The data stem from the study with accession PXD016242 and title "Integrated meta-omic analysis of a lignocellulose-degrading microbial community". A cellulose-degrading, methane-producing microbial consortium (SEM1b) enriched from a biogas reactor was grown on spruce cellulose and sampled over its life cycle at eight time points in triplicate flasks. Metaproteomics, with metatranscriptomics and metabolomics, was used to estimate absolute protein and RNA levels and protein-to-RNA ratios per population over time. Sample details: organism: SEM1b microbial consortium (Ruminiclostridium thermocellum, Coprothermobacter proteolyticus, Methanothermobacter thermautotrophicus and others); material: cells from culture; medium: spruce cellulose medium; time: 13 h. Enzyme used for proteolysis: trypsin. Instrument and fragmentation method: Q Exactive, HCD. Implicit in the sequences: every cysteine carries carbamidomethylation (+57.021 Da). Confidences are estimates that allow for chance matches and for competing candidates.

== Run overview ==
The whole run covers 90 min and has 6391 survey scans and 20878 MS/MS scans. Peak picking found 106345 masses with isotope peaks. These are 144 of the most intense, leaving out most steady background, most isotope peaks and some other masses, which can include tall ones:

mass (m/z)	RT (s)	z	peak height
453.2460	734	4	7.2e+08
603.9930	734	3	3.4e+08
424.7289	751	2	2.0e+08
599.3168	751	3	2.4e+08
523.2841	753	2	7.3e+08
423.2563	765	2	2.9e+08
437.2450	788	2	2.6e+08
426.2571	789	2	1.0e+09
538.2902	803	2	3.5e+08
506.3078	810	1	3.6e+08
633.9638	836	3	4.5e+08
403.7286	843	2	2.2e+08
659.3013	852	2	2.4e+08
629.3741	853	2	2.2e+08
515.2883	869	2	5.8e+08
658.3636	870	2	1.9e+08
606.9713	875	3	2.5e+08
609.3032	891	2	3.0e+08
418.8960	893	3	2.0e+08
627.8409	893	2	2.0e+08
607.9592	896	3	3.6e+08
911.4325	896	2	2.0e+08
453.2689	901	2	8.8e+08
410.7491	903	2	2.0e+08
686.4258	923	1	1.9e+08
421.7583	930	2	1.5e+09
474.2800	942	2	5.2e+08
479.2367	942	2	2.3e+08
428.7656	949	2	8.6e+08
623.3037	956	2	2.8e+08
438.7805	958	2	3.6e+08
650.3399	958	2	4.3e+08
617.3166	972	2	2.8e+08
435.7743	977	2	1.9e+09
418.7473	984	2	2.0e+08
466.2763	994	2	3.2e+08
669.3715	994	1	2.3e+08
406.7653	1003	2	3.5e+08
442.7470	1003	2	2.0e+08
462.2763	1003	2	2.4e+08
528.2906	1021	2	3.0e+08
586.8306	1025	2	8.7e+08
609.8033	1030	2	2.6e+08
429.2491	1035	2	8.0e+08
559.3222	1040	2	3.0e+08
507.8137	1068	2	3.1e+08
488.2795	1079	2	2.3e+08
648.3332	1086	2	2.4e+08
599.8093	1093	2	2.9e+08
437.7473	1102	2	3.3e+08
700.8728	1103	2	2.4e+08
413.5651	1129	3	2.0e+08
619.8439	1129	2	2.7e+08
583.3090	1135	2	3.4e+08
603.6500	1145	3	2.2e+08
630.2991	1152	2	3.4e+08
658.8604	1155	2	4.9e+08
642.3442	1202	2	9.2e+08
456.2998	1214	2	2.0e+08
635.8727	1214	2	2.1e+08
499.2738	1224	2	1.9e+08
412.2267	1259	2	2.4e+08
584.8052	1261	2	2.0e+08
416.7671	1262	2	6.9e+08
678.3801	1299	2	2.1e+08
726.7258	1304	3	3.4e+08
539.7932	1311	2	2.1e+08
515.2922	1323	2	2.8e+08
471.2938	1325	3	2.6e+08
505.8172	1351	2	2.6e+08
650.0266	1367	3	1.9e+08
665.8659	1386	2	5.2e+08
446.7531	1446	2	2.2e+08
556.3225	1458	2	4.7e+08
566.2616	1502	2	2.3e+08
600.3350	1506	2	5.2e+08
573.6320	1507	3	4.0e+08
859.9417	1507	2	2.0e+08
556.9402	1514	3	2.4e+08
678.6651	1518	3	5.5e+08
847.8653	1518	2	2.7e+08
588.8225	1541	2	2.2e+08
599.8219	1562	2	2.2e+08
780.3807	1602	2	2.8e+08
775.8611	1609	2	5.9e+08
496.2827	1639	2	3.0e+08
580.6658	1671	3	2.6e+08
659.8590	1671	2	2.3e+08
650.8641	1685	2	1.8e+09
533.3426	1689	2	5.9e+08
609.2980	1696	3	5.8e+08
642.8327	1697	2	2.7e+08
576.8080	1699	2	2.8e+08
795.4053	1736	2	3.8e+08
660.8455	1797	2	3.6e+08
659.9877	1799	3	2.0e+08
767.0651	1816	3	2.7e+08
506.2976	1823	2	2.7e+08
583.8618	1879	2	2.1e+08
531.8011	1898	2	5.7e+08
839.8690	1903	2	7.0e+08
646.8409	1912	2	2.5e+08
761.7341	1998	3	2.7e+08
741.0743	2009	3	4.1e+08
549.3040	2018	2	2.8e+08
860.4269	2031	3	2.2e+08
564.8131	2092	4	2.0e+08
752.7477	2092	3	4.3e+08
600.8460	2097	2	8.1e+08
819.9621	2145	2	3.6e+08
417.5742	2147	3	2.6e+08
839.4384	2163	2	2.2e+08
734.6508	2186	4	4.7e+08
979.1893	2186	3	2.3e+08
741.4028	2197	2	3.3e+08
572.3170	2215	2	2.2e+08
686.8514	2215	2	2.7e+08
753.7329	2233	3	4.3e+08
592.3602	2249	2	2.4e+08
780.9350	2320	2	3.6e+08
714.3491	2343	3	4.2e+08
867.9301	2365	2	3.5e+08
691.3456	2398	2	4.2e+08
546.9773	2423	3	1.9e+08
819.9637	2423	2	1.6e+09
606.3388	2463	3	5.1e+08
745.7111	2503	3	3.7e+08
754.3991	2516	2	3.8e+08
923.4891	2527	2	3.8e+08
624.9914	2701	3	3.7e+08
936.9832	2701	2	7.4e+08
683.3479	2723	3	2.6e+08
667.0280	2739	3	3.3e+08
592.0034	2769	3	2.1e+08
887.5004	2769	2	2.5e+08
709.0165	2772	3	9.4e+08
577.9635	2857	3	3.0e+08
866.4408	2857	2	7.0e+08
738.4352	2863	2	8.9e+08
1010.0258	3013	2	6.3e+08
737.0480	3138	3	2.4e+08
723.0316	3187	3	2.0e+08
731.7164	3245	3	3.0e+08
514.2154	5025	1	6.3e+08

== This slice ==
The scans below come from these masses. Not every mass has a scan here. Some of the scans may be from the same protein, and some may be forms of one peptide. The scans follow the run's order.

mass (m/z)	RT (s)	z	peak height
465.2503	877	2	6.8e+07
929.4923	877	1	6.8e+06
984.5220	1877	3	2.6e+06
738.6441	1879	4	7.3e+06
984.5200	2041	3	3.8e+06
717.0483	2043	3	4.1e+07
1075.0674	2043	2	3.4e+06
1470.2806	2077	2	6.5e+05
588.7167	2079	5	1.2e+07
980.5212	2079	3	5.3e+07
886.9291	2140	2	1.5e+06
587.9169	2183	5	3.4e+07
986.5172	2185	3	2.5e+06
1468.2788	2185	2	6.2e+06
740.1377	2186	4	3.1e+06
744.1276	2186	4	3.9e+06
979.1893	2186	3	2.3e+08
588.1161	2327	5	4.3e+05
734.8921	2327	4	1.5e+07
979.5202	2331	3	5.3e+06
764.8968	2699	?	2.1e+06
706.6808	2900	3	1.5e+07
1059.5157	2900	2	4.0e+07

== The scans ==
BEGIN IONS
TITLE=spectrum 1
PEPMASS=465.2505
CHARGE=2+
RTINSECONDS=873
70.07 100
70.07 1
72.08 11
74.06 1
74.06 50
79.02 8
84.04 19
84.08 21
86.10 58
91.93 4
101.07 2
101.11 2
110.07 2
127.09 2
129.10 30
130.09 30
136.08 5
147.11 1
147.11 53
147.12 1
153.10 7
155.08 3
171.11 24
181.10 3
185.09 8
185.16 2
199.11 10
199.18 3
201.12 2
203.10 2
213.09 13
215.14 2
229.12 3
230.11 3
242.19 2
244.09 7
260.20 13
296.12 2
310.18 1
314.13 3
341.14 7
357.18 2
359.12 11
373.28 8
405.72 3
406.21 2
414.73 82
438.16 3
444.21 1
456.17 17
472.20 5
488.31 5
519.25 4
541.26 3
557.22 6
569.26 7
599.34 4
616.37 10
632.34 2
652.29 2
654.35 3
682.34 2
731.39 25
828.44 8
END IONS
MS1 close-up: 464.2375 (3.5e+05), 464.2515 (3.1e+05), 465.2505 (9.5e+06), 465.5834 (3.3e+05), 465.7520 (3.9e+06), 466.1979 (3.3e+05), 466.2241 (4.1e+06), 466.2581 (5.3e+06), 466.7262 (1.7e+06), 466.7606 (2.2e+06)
Likeliest peptide: TPDQDLLK
Estimated confidence: 99%
Other candidates: n/a
From: Extracellular solute-binding protein family 1 (Cthe_1020, A3DE73, Acetivibrio thermocellus)
Fragment ions: 147.11 [y1]; 260.20 [y2]; 373.28 [y3]; 488.31 [y4]; 616.37 [y5]; 731.39 [y6]; 828.44 [y7]; 414.73 [y7^2]; 199.11 [b2]; 314.13 [b3]; 557.22 [b5]; 129.10 [y1-H2O]; 130.09 [y1-NH3]; 242.19 [y2-H2O]; 599.34 [y5-NH3]; 405.72 [y7-H2O^2]; 406.21 [y7-NH3^2]; 181.10 [b2-H2O]; 296.12 [b3-H2O]; 652.29 [b6-H2O]; 74.06 [a1]; 171.11 [a2]; 185.09 [int PD-CO]; 201.12 [int DL-CO]; 213.09 [int PD]; 229.12 [int DL]; 244.09 [int DQ]; 341.14 [int PDQ]; 357.18 [int QDL]; 359.12 [int DQD]; 456.17 [int PDQD]; 472.20 [int DQDL]; 569.26 [int PDQDL]; 682.34 [int PDQDLL]; 70.07 [immonium P]; 84.04 [immonium Q-NH3]; 84.08 [immonium K-NH3]; 86.10 [immonium L/I]; 101.07 [immonium Q]; 101.11 [immonium K]

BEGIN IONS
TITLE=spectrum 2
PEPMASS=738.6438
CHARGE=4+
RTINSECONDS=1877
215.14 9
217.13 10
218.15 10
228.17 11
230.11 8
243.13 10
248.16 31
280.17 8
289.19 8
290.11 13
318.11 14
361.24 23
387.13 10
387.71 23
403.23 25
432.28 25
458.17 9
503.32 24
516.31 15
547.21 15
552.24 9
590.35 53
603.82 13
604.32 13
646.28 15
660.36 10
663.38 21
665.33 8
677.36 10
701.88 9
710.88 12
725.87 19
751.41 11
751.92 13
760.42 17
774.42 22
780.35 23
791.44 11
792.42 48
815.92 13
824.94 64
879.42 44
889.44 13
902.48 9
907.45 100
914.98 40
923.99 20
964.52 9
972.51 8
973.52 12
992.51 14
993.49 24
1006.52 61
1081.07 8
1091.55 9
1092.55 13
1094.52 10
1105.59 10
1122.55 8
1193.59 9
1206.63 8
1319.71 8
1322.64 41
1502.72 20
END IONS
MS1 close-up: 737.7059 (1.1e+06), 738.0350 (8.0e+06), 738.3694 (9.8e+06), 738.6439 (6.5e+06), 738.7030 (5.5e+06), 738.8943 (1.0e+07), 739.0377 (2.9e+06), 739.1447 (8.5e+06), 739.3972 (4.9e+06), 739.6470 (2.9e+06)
Likeliest peptide: VVKPFTDANPHITVEPTVVDW[Oxidation]SAALTK
Estimated confidence: 90%
Other candidates: n/a
From: Extracellular solute-binding protein family 1 (Cthe_1020, A3DE73, Acetivibrio thermocellus)
Fragment ions: 248.16 [y2]; 361.24 [y3]; 432.28 [y4]; 503.32 [y5]; 590.35 [y6]; 792.42 [y7]; 907.45 [y8]; 1006.52 [y9]; 1105.59 [y10]; 972.51 [b9]; 1206.63 [b11]; 603.82 [b11^2]; 1319.71 [b12]; 660.36 [b12^2]; 710.88 [b13^2]; 760.42 [b14^2]; 824.94 [b15^2]; 923.99 [b17^2]; 973.52 [b18^2]; 774.42 [y7-H2O]; 387.71 [y7-H2O^2]; 889.44 [y8-H2O]; 701.88 [b13-H2O^2]; 751.41 [b14-H2O^2]; 914.98 [b17-H2O^2]; 964.52 [b18-H2O^2]; 215.14 [int IT]; 228.17 [int VK]; 230.11 [int SAA]; 290.11 [int W[Oxidation]S]; 318.11 [int DW[Oxidation]]; 646.28 [int PFTDAN]; 677.36 [int PHITVE]; 604.32 [b11^2 13C]

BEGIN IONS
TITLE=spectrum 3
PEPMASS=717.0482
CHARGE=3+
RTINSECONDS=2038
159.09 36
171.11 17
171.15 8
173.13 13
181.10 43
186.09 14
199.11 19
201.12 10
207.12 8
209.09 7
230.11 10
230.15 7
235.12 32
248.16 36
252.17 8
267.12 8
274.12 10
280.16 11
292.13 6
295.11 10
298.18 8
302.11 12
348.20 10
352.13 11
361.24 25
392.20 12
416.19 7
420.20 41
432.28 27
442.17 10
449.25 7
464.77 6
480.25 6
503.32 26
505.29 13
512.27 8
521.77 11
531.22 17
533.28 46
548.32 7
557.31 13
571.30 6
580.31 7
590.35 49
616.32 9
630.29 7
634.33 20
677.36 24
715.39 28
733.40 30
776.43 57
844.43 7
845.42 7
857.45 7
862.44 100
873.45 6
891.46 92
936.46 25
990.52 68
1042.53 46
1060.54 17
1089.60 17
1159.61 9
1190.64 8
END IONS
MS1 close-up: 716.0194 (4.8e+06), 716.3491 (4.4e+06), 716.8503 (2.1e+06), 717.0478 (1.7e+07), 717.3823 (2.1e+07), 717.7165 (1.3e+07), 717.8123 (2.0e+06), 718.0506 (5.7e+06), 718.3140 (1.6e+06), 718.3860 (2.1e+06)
Relative to scan 2, this peptide measures about 802.42 Da lighter. The peaks in common include scan 2's y2, y3, y4, y5 and y6.
Likeliest peptide: ANPHITVEPTVVDWSAALTK
Estimated confidence: 99%
Other candidates: n/a
From: Extracellular solute-binding protein family 1 (Cthe_1020, A3DE73, Acetivibrio thermocellus)
Fragment ions: 248.16 [y2]; 361.24 [y3]; 432.28 [y4]; 503.32 [y5]; 590.35 [y6]; 776.43 [y7]; 891.46 [y8]; 990.52 [y9]; 1089.60 [y10]; 1190.64 [y11]; 186.09 [b2]; 420.20 [b4]; 533.28 [b5]; 634.33 [b6]; 733.40 [b7]; 862.44 [b8]; 480.25 [b9^2]; 1060.54 [b10]; 1159.61 [b11]; 580.31 [b11^2]; 230.15 [y2-H2O]; 873.45 [y8-H2O]; 616.32 [b6-H2O]; 715.39 [b7-H2O]; 844.43 [b8-H2O]; 845.42 [b8-NH3]; 1042.53 [b10-H2O]; 521.77 [b10-H2O^2]; 571.30 [b11-H2O^2]; 392.20 [a4]; 505.29 [a5]; 171.11 [int PT-CO]; 173.13 [int TV-CO]; 181.10 [int PT-H2O]; 199.11 [int PT]; 201.12 [int TV]; 207.12 [int PH-CO]; 230.11 [int SAA]; 235.12 [int PH]; 274.12 [int WS]; 280.16 [int PTV-H2O]; 298.18 [int PTV]; 302.11 [int DW]; 348.20 [int PHI]; 416.19 [int WSAA]; 449.25 [int PHIT]; 512.27 [int PTVVD]; 548.32 [int PHITV]; 677.36 [int PHITVE]; 159.09 [immonium W]

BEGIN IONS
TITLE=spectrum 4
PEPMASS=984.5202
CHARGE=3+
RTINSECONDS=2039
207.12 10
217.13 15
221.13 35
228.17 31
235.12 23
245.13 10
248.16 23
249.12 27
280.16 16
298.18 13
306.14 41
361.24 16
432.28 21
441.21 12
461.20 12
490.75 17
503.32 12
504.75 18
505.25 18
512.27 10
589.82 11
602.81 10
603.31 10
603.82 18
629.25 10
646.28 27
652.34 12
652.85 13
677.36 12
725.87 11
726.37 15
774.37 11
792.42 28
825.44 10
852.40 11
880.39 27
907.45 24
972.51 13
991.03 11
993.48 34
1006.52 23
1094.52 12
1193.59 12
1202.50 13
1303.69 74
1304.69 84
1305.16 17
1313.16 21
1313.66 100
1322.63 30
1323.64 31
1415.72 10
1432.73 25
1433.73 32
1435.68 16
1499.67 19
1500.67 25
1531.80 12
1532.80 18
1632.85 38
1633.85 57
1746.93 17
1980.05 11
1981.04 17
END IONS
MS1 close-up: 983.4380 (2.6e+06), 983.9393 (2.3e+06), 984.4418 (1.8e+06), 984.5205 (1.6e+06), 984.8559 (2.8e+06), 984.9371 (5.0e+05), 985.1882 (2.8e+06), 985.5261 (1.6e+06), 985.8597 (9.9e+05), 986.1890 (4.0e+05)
The same neutral mass as scan 2, at another charge, but 3 min later. Shared peaks include that scan's b11^2, y2, y3, y4, y5, y7, y8 and y9.
Likeliest peptide: VVKPFTDANPHITVEPTVVDW[Oxidation]SAALTK
Estimated confidence: 75%
Other candidates: n/a
From: Extracellular solute-binding protein family 1 (Cthe_1020, A3DE73, Acetivibrio thermocellus), if the peptide is right
Fragment ions: 248.16 [y2]; 361.24 [y3]; 432.28 [y4]; 503.32 [y5]; 792.42 [y7]; 907.45 [y8]; 1006.52 [y9]; 1303.69 [y12]; 652.34 [y12^2]; 1432.73 [y13]; 1531.80 [y14]; 1632.85 [y15]; 1980.05 [y18]; 1313.16 [y24^2]; 972.51 [b9]; 603.82 [b11^2]; 280.16 [int PTV-H2O]; 298.18 [int PTV]; 461.20 [int PFTD]; 512.27 [int PTVVD]; 646.28 [int PFTDAN]; 677.36 [int PHITVE]; 652.85 [y12^2 13C]; 1304.69 [y12 13C]; 1433.73 [y13 13C]; 1532.80 [y14 13C]; 1633.85 [y15 13C]; 1981.04 [y18 13C]

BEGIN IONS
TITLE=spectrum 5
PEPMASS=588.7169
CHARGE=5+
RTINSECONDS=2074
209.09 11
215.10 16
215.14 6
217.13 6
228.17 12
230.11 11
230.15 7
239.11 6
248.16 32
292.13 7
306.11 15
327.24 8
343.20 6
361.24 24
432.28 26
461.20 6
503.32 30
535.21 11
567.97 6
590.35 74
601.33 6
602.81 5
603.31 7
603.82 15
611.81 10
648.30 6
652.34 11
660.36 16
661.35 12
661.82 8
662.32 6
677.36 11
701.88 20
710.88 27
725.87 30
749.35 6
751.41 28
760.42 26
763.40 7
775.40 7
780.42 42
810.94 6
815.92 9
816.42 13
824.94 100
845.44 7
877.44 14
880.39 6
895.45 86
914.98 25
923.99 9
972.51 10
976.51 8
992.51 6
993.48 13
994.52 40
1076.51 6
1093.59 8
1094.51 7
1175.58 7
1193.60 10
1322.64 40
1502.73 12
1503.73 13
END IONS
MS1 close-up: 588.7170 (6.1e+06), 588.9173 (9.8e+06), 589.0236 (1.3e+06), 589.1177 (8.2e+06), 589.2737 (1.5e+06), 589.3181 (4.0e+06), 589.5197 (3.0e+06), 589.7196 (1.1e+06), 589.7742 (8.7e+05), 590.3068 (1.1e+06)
Relative to scan 2, the neutral mass is about 12.00 Da lighter. The peaks in common include that scan's b14^2, b15^2, b17^2, y2, y3, y4, y5 and y6. Shifted by that mass: that scan's y7 to 780.42, y8 to 895.45, y9 to 994.52, y10 to 1093.59.
Likeliest peptide: VVKPFTDANPHITVEPTVVDW[Trp->Kynurenin]SAALTK
Estimated confidence: 90%
Other candidates: n/a
From: Extracellular solute-binding protein family 1 (Cthe_1020, A3DE73, Acetivibrio thermocellus)
Fragment ions: 248.16 [y2]; 361.24 [y3]; 432.28 [y4]; 503.32 [y5]; 590.35 [y6]; 780.42 [y7]; 895.45 [y8]; 994.52 [y9]; 1093.59 [y10]; 327.24 [b3]; 972.51 [b9]; 603.82 [b11^2]; 660.36 [b12^2]; 710.88 [b13^2]; 760.42 [b14^2]; 824.94 [b15^2]; 923.99 [b17^2]; 230.15 [y2-H2O]; 763.40 [y7-NH3]; 877.44 [y8-H2O]; 976.51 [y9-H2O]; 701.88 [b13-H2O^2]; 751.41 [b14-H2O^2]; 816.42 [b15-NH3^2]; 914.98 [b17-H2O^2]; 215.10 [int VD]; 215.14 [int IT]; 228.17 [int VK]; 230.11 [int SAA]; 306.11 [int DW[Trp->Kynurenin]]; 343.20 [int SAAL]; 461.20 [int PFTD]; 677.36 [int PHITVE]

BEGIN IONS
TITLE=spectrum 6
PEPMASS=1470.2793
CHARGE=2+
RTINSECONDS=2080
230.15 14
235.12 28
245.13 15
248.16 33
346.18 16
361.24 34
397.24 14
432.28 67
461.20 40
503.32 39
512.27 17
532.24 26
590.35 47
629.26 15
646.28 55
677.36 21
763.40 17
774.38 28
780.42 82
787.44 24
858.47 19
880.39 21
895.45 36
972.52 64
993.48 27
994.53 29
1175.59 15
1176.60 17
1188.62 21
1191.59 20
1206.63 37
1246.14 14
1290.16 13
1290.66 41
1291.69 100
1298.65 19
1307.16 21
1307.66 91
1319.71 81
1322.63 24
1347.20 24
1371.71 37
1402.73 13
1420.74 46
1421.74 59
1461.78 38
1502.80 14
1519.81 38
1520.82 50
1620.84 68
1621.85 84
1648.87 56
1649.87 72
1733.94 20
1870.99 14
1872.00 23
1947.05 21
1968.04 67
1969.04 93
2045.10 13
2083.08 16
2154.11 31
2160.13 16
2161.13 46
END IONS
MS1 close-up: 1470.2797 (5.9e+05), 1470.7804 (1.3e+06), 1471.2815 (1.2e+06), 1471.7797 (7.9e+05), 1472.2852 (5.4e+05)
Same neutral mass as scan 5, in a different charge state and at about the same time. The peaks in common include that scan's y2, y3, y4, y5, y6, y7, y8 and y9.
Likeliest peptide: VVKPFTDANPHITVEPTVVDW[Trp->Kynurenin]SAALTK
Estimated confidence: 90%
Other candidates: n/a
From: Extracellular solute-binding protein family 1 (Cthe_1020, A3DE73, Acetivibrio thermocellus)
Fragment ions: 248.16 [y2]; 361.24 [y3]; 432.28 [y4]; 503.32 [y5]; 590.35 [y6]; 780.42 [y7]; 895.45 [y8]; 994.53 [y9]; 1291.69 [y12]; 1620.84 [y15]; 1733.94 [y16]; 1870.99 [y17]; 1968.04 [y18]; 1307.16 [y24^2]; 787.44 [b7]; 858.47 [b8]; 972.52 [b9]; 1206.63 [b11]; 1319.71 [b12]; 1519.81 [b14]; 1648.87 [b15]; 2045.10 [b19]; 2160.13 [b20]; 1290.16 [b24^2]; 230.15 [y2-H2O]; 763.40 [y7-NH3]; 1176.60 [y22-NH3^2]; 1298.65 [y24-NH3^2]; 1188.62 [b11-H2O]; 1502.80 [b14-NH3]; 1246.14 [b23-NH3^2]; 1461.78 [precursor-NH3^2]; 235.12 [int PH]; 245.13 [int PF]; 346.18 [int PFT]; 397.24 [int PTVV]; 461.20 [int PFTD]; 512.27 [int PTVVD]; 532.24 [int PFTDA]; 646.28 [int PFTDAN]; 677.36 [int PHITVE]; 1520.82 [b14 13C]; 1621.85 [y15 13C]; 1649.87 [b15 13C]; 1872.00 [y17 13C]; 1969.04 [y18 13C]

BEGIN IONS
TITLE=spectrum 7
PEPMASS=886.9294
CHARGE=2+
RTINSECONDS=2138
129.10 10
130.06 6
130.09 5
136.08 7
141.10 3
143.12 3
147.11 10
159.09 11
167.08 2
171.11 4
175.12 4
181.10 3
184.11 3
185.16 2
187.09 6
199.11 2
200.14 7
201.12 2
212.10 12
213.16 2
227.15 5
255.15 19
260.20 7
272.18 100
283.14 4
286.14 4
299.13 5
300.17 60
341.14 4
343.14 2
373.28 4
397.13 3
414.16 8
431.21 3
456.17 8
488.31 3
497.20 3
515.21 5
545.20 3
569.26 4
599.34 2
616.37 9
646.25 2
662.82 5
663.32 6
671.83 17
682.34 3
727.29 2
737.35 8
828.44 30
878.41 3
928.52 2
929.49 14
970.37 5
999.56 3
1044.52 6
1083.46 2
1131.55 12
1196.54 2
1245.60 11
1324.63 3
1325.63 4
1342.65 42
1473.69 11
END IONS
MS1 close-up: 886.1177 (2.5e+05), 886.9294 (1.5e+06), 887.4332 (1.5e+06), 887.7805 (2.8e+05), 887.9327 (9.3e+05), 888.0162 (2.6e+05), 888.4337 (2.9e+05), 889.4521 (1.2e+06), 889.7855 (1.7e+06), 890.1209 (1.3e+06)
Against scan 1, the neutral mass is about 843.36 Da heavier. Recurring here: scan 1's y1, y2, y3, y4, y5 and y7.
Likeliest peptide: WIMPNSDTPDQDLLK
Estimated confidence: 99%
Other candidates: n/a
From: Extracellular solute-binding protein family 1 (Cthe_1020, A3DE73, Acetivibrio thermocellus)
Fragment ions: 147.11 [y1]; 260.20 [y2]; 373.28 [y3]; 488.31 [y4]; 616.37 [y5]; 828.44 [y7]; 929.49 [y8]; 1044.52 [y9]; 1131.55 [y10]; 1245.60 [y11]; 1342.65 [y12]; 671.83 [y12^2]; 1473.69 [y13]; 737.35 [y13^2]; 300.17 [b2]; 431.21 [b3]; 129.10 [y1-H2O]; 130.09 [y1-NH3]; 599.34 [y5-NH3]; 1324.63 [y12-H2O]; 1325.63 [y12-NH3]; 662.82 [y12-H2O^2]; 663.32 [y12-NH3^2]; 272.18 [a2]; 878.41 [precursor-NH3^2]; 171.11 [int TP-CO]; 181.10 [int TP-H2O]; 184.11 [int PN-CO]; 199.11 [int TP]; 212.10 [int PN]; 299.13 [int PNS]; 341.14 [int PDQ]; 343.14 [int MPN]; 414.16 [int PNSD]; 456.17 [int PDQD]; 515.21 [int PNSDT]; 569.26 [int PDQDL]; 682.34 [int PDQDLL]; 159.09 [immonium W]

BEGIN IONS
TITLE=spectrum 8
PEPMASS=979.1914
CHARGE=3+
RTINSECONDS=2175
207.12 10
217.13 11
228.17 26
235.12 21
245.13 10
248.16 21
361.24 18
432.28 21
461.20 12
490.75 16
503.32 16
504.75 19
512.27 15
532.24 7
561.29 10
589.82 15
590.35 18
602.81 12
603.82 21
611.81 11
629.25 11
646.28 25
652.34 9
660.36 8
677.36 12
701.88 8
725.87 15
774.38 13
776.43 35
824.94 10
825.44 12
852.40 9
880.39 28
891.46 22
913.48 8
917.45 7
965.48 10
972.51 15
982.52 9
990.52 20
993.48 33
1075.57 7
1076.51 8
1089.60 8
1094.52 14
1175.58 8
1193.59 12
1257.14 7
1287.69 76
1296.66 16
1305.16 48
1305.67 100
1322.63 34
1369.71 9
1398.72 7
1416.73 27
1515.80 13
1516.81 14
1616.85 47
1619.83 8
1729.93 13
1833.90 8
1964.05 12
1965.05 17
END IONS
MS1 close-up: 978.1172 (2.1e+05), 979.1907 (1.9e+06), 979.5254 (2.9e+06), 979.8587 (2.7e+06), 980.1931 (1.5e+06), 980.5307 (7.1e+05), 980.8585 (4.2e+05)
Against scan 6, this peptide measures about 3.99 Da lighter. Shared peaks include scan 6's b9, y2, y3, y4, y5 and y6. Shifted by that mass: scan 6's y7 to 776.43, y8 to 891.46, y9 to 990.52, y12 to 1287.69, y15 to 1616.85.
Likeliest peptide: VVKPFTDANPHITVEPTVVDWSAALTK
Estimated confidence: 99%
Other candidates: n/a
From: Extracellular solute-binding protein family 1 (Cthe_1020, A3DE73, Acetivibrio thermocellus)
Fragment ions: 248.16 [y2]; 361.24 [y3]; 432.28 [y4]; 503.32 [y5]; 590.35 [y6]; 776.43 [y7]; 891.46 [y8]; 990.52 [y9]; 1089.60 [y10]; 1287.69 [y12]; 1416.73 [y13]; 1515.80 [y14]; 1616.85 [y15]; 1729.93 [y16]; 1964.05 [y18]; 982.52 [y18^2]; 1305.16 [y24^2]; 972.51 [b9]; 603.82 [b11^2]; 660.36 [b12^2]; 824.94 [b15^2]; 1398.72 [y13-H2O]; 1296.66 [y24-NH3^2]; 701.88 [b13-H2O^2]; 207.12 [int PH-CO]; 217.13 [int PF-CO]; 228.17 [int VK]; 235.12 [int PH]; 245.13 [int PF]; 461.20 [int PFTD]; 512.27 [int PTVVD]; 532.24 [int PFTDA]; 646.28 [int PFTDAN]; 677.36 [int PHITVE]; 825.44 [b15^2 13C]; 1305.67 [y24^2 13C]; 1516.81 [y14 13C]; 1965.05 [y18 13C]

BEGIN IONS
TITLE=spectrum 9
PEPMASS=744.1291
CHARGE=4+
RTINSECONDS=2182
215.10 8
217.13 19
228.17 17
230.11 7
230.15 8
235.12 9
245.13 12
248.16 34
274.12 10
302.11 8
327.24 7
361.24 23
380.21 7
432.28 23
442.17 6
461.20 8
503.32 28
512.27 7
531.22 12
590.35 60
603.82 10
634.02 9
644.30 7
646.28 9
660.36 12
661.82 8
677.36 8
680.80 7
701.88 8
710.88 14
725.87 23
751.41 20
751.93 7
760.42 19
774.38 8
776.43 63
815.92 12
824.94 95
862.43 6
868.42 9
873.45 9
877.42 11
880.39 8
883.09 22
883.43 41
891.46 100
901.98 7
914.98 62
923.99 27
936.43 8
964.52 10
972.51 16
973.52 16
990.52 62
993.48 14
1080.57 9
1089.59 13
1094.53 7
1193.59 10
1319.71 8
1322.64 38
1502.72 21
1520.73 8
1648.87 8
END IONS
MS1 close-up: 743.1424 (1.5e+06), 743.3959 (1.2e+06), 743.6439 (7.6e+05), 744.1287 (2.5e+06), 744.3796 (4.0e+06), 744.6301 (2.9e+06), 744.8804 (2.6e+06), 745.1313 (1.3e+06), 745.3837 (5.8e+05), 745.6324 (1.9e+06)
Likeliest peptide: none found

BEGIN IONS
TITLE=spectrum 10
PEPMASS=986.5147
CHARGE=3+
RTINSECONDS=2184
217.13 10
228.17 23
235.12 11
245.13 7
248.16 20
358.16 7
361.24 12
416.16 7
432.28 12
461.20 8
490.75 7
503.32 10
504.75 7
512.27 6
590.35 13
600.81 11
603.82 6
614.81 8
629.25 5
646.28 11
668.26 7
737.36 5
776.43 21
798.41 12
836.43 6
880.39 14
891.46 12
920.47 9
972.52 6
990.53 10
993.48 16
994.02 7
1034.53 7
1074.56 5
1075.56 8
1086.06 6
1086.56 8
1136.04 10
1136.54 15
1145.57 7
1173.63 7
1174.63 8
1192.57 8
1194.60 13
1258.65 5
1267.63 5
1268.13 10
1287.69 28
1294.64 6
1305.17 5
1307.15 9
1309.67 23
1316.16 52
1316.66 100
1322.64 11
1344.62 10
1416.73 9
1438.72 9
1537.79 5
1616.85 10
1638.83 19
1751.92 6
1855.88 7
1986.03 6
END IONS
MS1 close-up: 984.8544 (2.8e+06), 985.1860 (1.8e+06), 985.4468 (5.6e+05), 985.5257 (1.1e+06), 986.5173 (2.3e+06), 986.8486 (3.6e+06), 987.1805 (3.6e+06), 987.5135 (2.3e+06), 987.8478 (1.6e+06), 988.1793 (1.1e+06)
Against scan 8, this peptide measures about 21.97 Da heavier. Shared peaks include scan 8's y3, y4, y5, y6, y7, y8, y9 and y12. Moved by the same mass: scan 8's y13 to 1438.72, y14 to 1537.79, y15 to 1638.83, y16 to 1751.92, y18 to 1986.03.
Likeliest peptide: VVKPFTDANPHITVEPTVVDWSAALTK and a sodium ion in place of a proton (+21.982 Da), position not fixed by the fragments
Estimated confidence: 90%
Other candidates: n/a
From: Extracellular solute-binding protein family 1 (Cthe_1020, A3DE73, Acetivibrio thermocellus)
Fragment ions: 248.16 [y2]; 361.24 [y3]; 432.28 [y4]; 503.32 [y5]; 590.35 [y6]; 776.43 [y7]; 891.46 [y8]; 990.53 [y9]; 1287.69 [y12]; 1438.72 [y13]; 1537.79 [y14]; 1638.83 [y15]; 1751.92 [y16]; 1986.03 [y18]; 1086.06 [y20^2]; 1267.63 [y23^2]; 1316.16 [y24^2]; 920.47 [y25^3]; 972.52 [b9]; 603.82 [b11^2]; 1307.15 [y24-H2O^2]; 461.20 [int PFTD]; 512.27 [int PTVVD]; 646.28 [int PFTDAN]; 1086.56 [y20^2 13C]; 1268.13 [y23^2 13C]; 1316.66 [y24^2 13C]

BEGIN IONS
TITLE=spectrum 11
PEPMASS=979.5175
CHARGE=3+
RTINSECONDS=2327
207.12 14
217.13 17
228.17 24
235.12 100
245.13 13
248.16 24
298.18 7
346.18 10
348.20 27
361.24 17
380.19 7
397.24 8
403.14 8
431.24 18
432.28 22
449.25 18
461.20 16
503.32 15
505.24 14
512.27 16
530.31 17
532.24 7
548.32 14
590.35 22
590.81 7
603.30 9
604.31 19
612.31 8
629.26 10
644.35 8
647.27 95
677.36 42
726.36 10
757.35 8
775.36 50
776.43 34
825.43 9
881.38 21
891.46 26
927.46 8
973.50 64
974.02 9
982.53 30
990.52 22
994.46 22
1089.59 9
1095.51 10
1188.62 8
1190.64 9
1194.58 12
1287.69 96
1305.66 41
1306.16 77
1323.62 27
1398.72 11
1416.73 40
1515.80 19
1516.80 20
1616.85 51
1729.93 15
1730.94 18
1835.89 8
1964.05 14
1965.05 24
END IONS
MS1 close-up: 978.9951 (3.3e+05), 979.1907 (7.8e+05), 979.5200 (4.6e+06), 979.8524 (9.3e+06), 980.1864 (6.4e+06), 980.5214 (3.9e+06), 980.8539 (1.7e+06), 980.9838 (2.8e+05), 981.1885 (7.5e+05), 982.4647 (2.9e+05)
Against scan 8, this peptide measures about 0.98 Da heavier. The peaks in common include scan 8's y10, y12, y13, y14, y15, y16, y18 and y18^2. Moved by the same mass, divided by the ion's charge: scan 8's b9 to 973.50, b11^2 to 604.31, b15^2 to 825.43, y24^2 to 1305.66.
Likeliest peptide: VVKPFTDAN[Deamidated]PHITVEPTVVDWSAALTK
Estimated confidence: 90%
Other candidates: n/a
From: Extracellular solute-binding protein family 1 (Cthe_1020, A3DE73, Acetivibrio thermocellus)
Fragment ions: 248.16 [y2]; 361.24 [y3]; 432.28 [y4]; 503.32 [y5]; 590.35 [y6]; 776.43 [y7]; 891.46 [y8]; 990.52 [y9]; 1089.59 [y10]; 1190.64 [y11]; 1287.69 [y12]; 644.35 [y12^2]; 1416.73 [y13]; 1515.80 [y14]; 1616.85 [y15]; 1729.93 [y16]; 1964.05 [y18]; 982.53 [y18^2]; 1305.66 [y24^2]; 973.50 [b9]; 604.31 [b11^2]; 825.43 [b15^2]; 974.02 [b18^2]; 1398.72 [y13-H2O]; 207.12 [int PH-CO]; 217.13 [int PF-CO]; 228.17 [int VK]; 235.12 [int PH]; 245.13 [int PF]; 298.18 [int PTV]; 346.18 [int PFT]; 348.20 [int PHI]; 397.24 [int PTVV]; 403.14 [int TDAN[Deamidated]]; 449.25 [int PHIT]; 461.20 [int PFTD]; 512.27 [int PTVVD]; 532.24 [int PFTDA]; 548.32 [int PHITV]; 647.27 [int PFTDAN[Deamidated]]; 677.36 [int PHITVE]; 1306.16 [y24^2 13C]; 1516.80 [y14 13C]; 1730.94 [y16 13C]; 1965.05 [y18 13C]

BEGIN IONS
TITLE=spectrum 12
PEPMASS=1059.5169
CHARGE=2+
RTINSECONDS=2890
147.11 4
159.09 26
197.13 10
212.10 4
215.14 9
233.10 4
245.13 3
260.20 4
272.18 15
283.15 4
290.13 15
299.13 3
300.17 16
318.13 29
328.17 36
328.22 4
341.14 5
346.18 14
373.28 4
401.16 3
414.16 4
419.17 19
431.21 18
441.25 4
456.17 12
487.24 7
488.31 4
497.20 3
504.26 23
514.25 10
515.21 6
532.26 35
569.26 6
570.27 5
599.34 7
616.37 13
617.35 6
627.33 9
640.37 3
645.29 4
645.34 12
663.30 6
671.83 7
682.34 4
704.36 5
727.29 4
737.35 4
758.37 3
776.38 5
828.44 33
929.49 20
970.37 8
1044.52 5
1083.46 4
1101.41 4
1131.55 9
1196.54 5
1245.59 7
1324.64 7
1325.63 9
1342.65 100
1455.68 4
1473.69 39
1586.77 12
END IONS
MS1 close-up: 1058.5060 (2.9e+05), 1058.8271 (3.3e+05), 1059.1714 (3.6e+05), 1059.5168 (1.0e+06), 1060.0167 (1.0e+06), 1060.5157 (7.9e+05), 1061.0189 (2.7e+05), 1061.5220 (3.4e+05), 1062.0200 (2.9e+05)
Relative to scan 7, the neutral mass is about 345.17 Da heavier. The peaks in common include scan 7's y8, y9, y10, y11, y12, y12^2, y13 and y13^2. Moved by the same mass: that scan's b2 to 645.34 (b5 here), b3 to 776.38 (b6 here).
Likeliest peptide: LTMWIMPNSDTPDQDLLK
Estimated confidence: 99%
Other candidates: n/a
From: Extracellular solute-binding protein family 1 (Cthe_1020, A3DE73, Acetivibrio thermocellus)
Fragment ions: 147.11 [y1]; 260.20 [y2]; 373.28 [y3]; 488.31 [y4]; 616.37 [y5]; 828.44 [y7]; 929.49 [y8]; 1044.52 [y9]; 1131.55 [y10]; 1245.59 [y11]; 1342.65 [y12]; 671.83 [y12^2]; 1473.69 [y13]; 737.35 [y13^2]; 1586.77 [y14]; 215.14 [b2]; 346.18 [b3]; 532.26 [b4]; 645.34 [b5]; 776.38 [b6]; 599.34 [y5-NH3]; 1324.64 [y12-H2O]; 1325.63 [y12-NH3]; 1455.68 [y13-H2O]; 197.13 [b2-H2O]; 328.17 [b3-H2O]; 514.25 [b4-H2O]; 627.33 [b5-H2O]; 758.37 [b6-H2O]; 504.26 [a4]; 617.35 [a5]; 212.10 [int PN]; 233.10 [int TM]; 245.13 [int IM]; 272.18 [int WI-CO]; 290.13 [int MW-CO]; 299.13 [int PNS]; 300.17 [int WI]; 318.13 [int MW]; 341.14 [int PDQ]; 401.16 [int SDTP]; 414.16 [int PNSD]; 419.17 [int TMW]; 431.21 [int MWI]; 456.17 [int PDQD]; 515.21 [int PNSDT]; 569.26 [int PDQDL]; 682.34 [int PDQDLL]; 159.09 [immonium W]

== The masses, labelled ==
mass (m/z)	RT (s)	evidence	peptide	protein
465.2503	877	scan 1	TPDQDLLK	Extracellular solute-binding protein family 1 (A3DE73)
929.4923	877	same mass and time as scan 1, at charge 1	TPDQDLLK	Extracellular solute-binding protein family 1 (A3DE73)
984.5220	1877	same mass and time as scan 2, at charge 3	VVKPFTDANPHITVEPTVVDW[Oxidation]SAALTK	Extracellular solute-binding protein family 1 (A3DE73)
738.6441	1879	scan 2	VVKPFTDANPHITVEPTVVDW[Oxidation]SAALTK	Extracellular solute-binding protein family 1 (A3DE73)
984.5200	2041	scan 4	VVKPFTDANPHITVEPTVVDW[Oxidation]SAALTK (uncertain)	Extracellular solute-binding protein family 1 (A3DE73), if the peptide is right
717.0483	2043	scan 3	ANPHITVEPTVVDWSAALTK	Extracellular solute-binding protein family 1 (A3DE73)
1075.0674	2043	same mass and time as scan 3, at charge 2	ANPHITVEPTVVDWSAALTK	Extracellular solute-binding protein family 1 (A3DE73)
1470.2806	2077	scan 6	VVKPFTDANPHITVEPTVVDW[Trp->Kynurenin]SAALTK	Extracellular solute-binding protein family 1 (A3DE73)
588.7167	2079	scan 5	VVKPFTDANPHITVEPTVVDW[Trp->Kynurenin]SAALTK	Extracellular solute-binding protein family 1 (A3DE73)
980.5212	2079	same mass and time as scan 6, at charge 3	VVKPFTDANPHITVEPTVVDW[Trp->Kynurenin]SAALTK	Extracellular solute-binding protein family 1 (A3DE73)
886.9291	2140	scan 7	WIMPNSDTPDQDLLK	Extracellular solute-binding protein family 1 (A3DE73)
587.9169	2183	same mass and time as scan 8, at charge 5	VVKPFTDANPHITVEPTVVDWSAALTK	Extracellular solute-binding protein family 1 (A3DE73)
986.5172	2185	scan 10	VVKPFTDANPHITVEPTVVDWSAALTK plus a sodium ion in place of a proton (+21.982 Da), site not determined	Extracellular solute-binding protein family 1 (A3DE73)
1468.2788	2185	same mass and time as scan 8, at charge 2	VVKPFTDANPHITVEPTVVDWSAALTK	Extracellular solute-binding protein family 1 (A3DE73)
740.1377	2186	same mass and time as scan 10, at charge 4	VVKPFTDANPHITVEPTVVDWSAALTK + a sodium ion in place of a proton (+21.982 Da) (site open)	Extracellular solute-binding protein family 1 (A3DE73)
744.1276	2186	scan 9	no label	-
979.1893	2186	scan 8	VVKPFTDANPHITVEPTVVDWSAALTK	Extracellular solute-binding protein family 1 (A3DE73)
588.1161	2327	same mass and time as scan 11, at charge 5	VVKPFTDAN[Deamidated]PHITVEPTVVDWSAALTK	Extracellular solute-binding protein family 1 (A3DE73)
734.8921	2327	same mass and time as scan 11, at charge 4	VVKPFTDAN[Deamidated]PHITVEPTVVDWSAALTK	Extracellular solute-binding protein family 1 (A3DE73)
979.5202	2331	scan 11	VVKPFTDAN[Deamidated]PHITVEPTVVDWSAALTK	Extracellular solute-binding protein family 1 (A3DE73)
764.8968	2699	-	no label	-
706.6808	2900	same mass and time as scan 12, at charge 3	LTMWIMPNSDTPDQDLLK	Extracellular solute-binding protein family 1 (A3DE73)
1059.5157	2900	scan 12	LTMWIMPNSDTPDQDLLK	Extracellular solute-binding protein family 1 (A3DE73)

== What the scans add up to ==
- Scans 1, 2, 3, 5, 6, 7, 8, 10, 11 and 12: 5 peptides of Extracellular solute-binding protein family 1 (Cthe_1020, A3DE73, Acetivibrio thermocellus). These scans cover residues 52-96 of its 459 residues. Scan 4 may belong here too.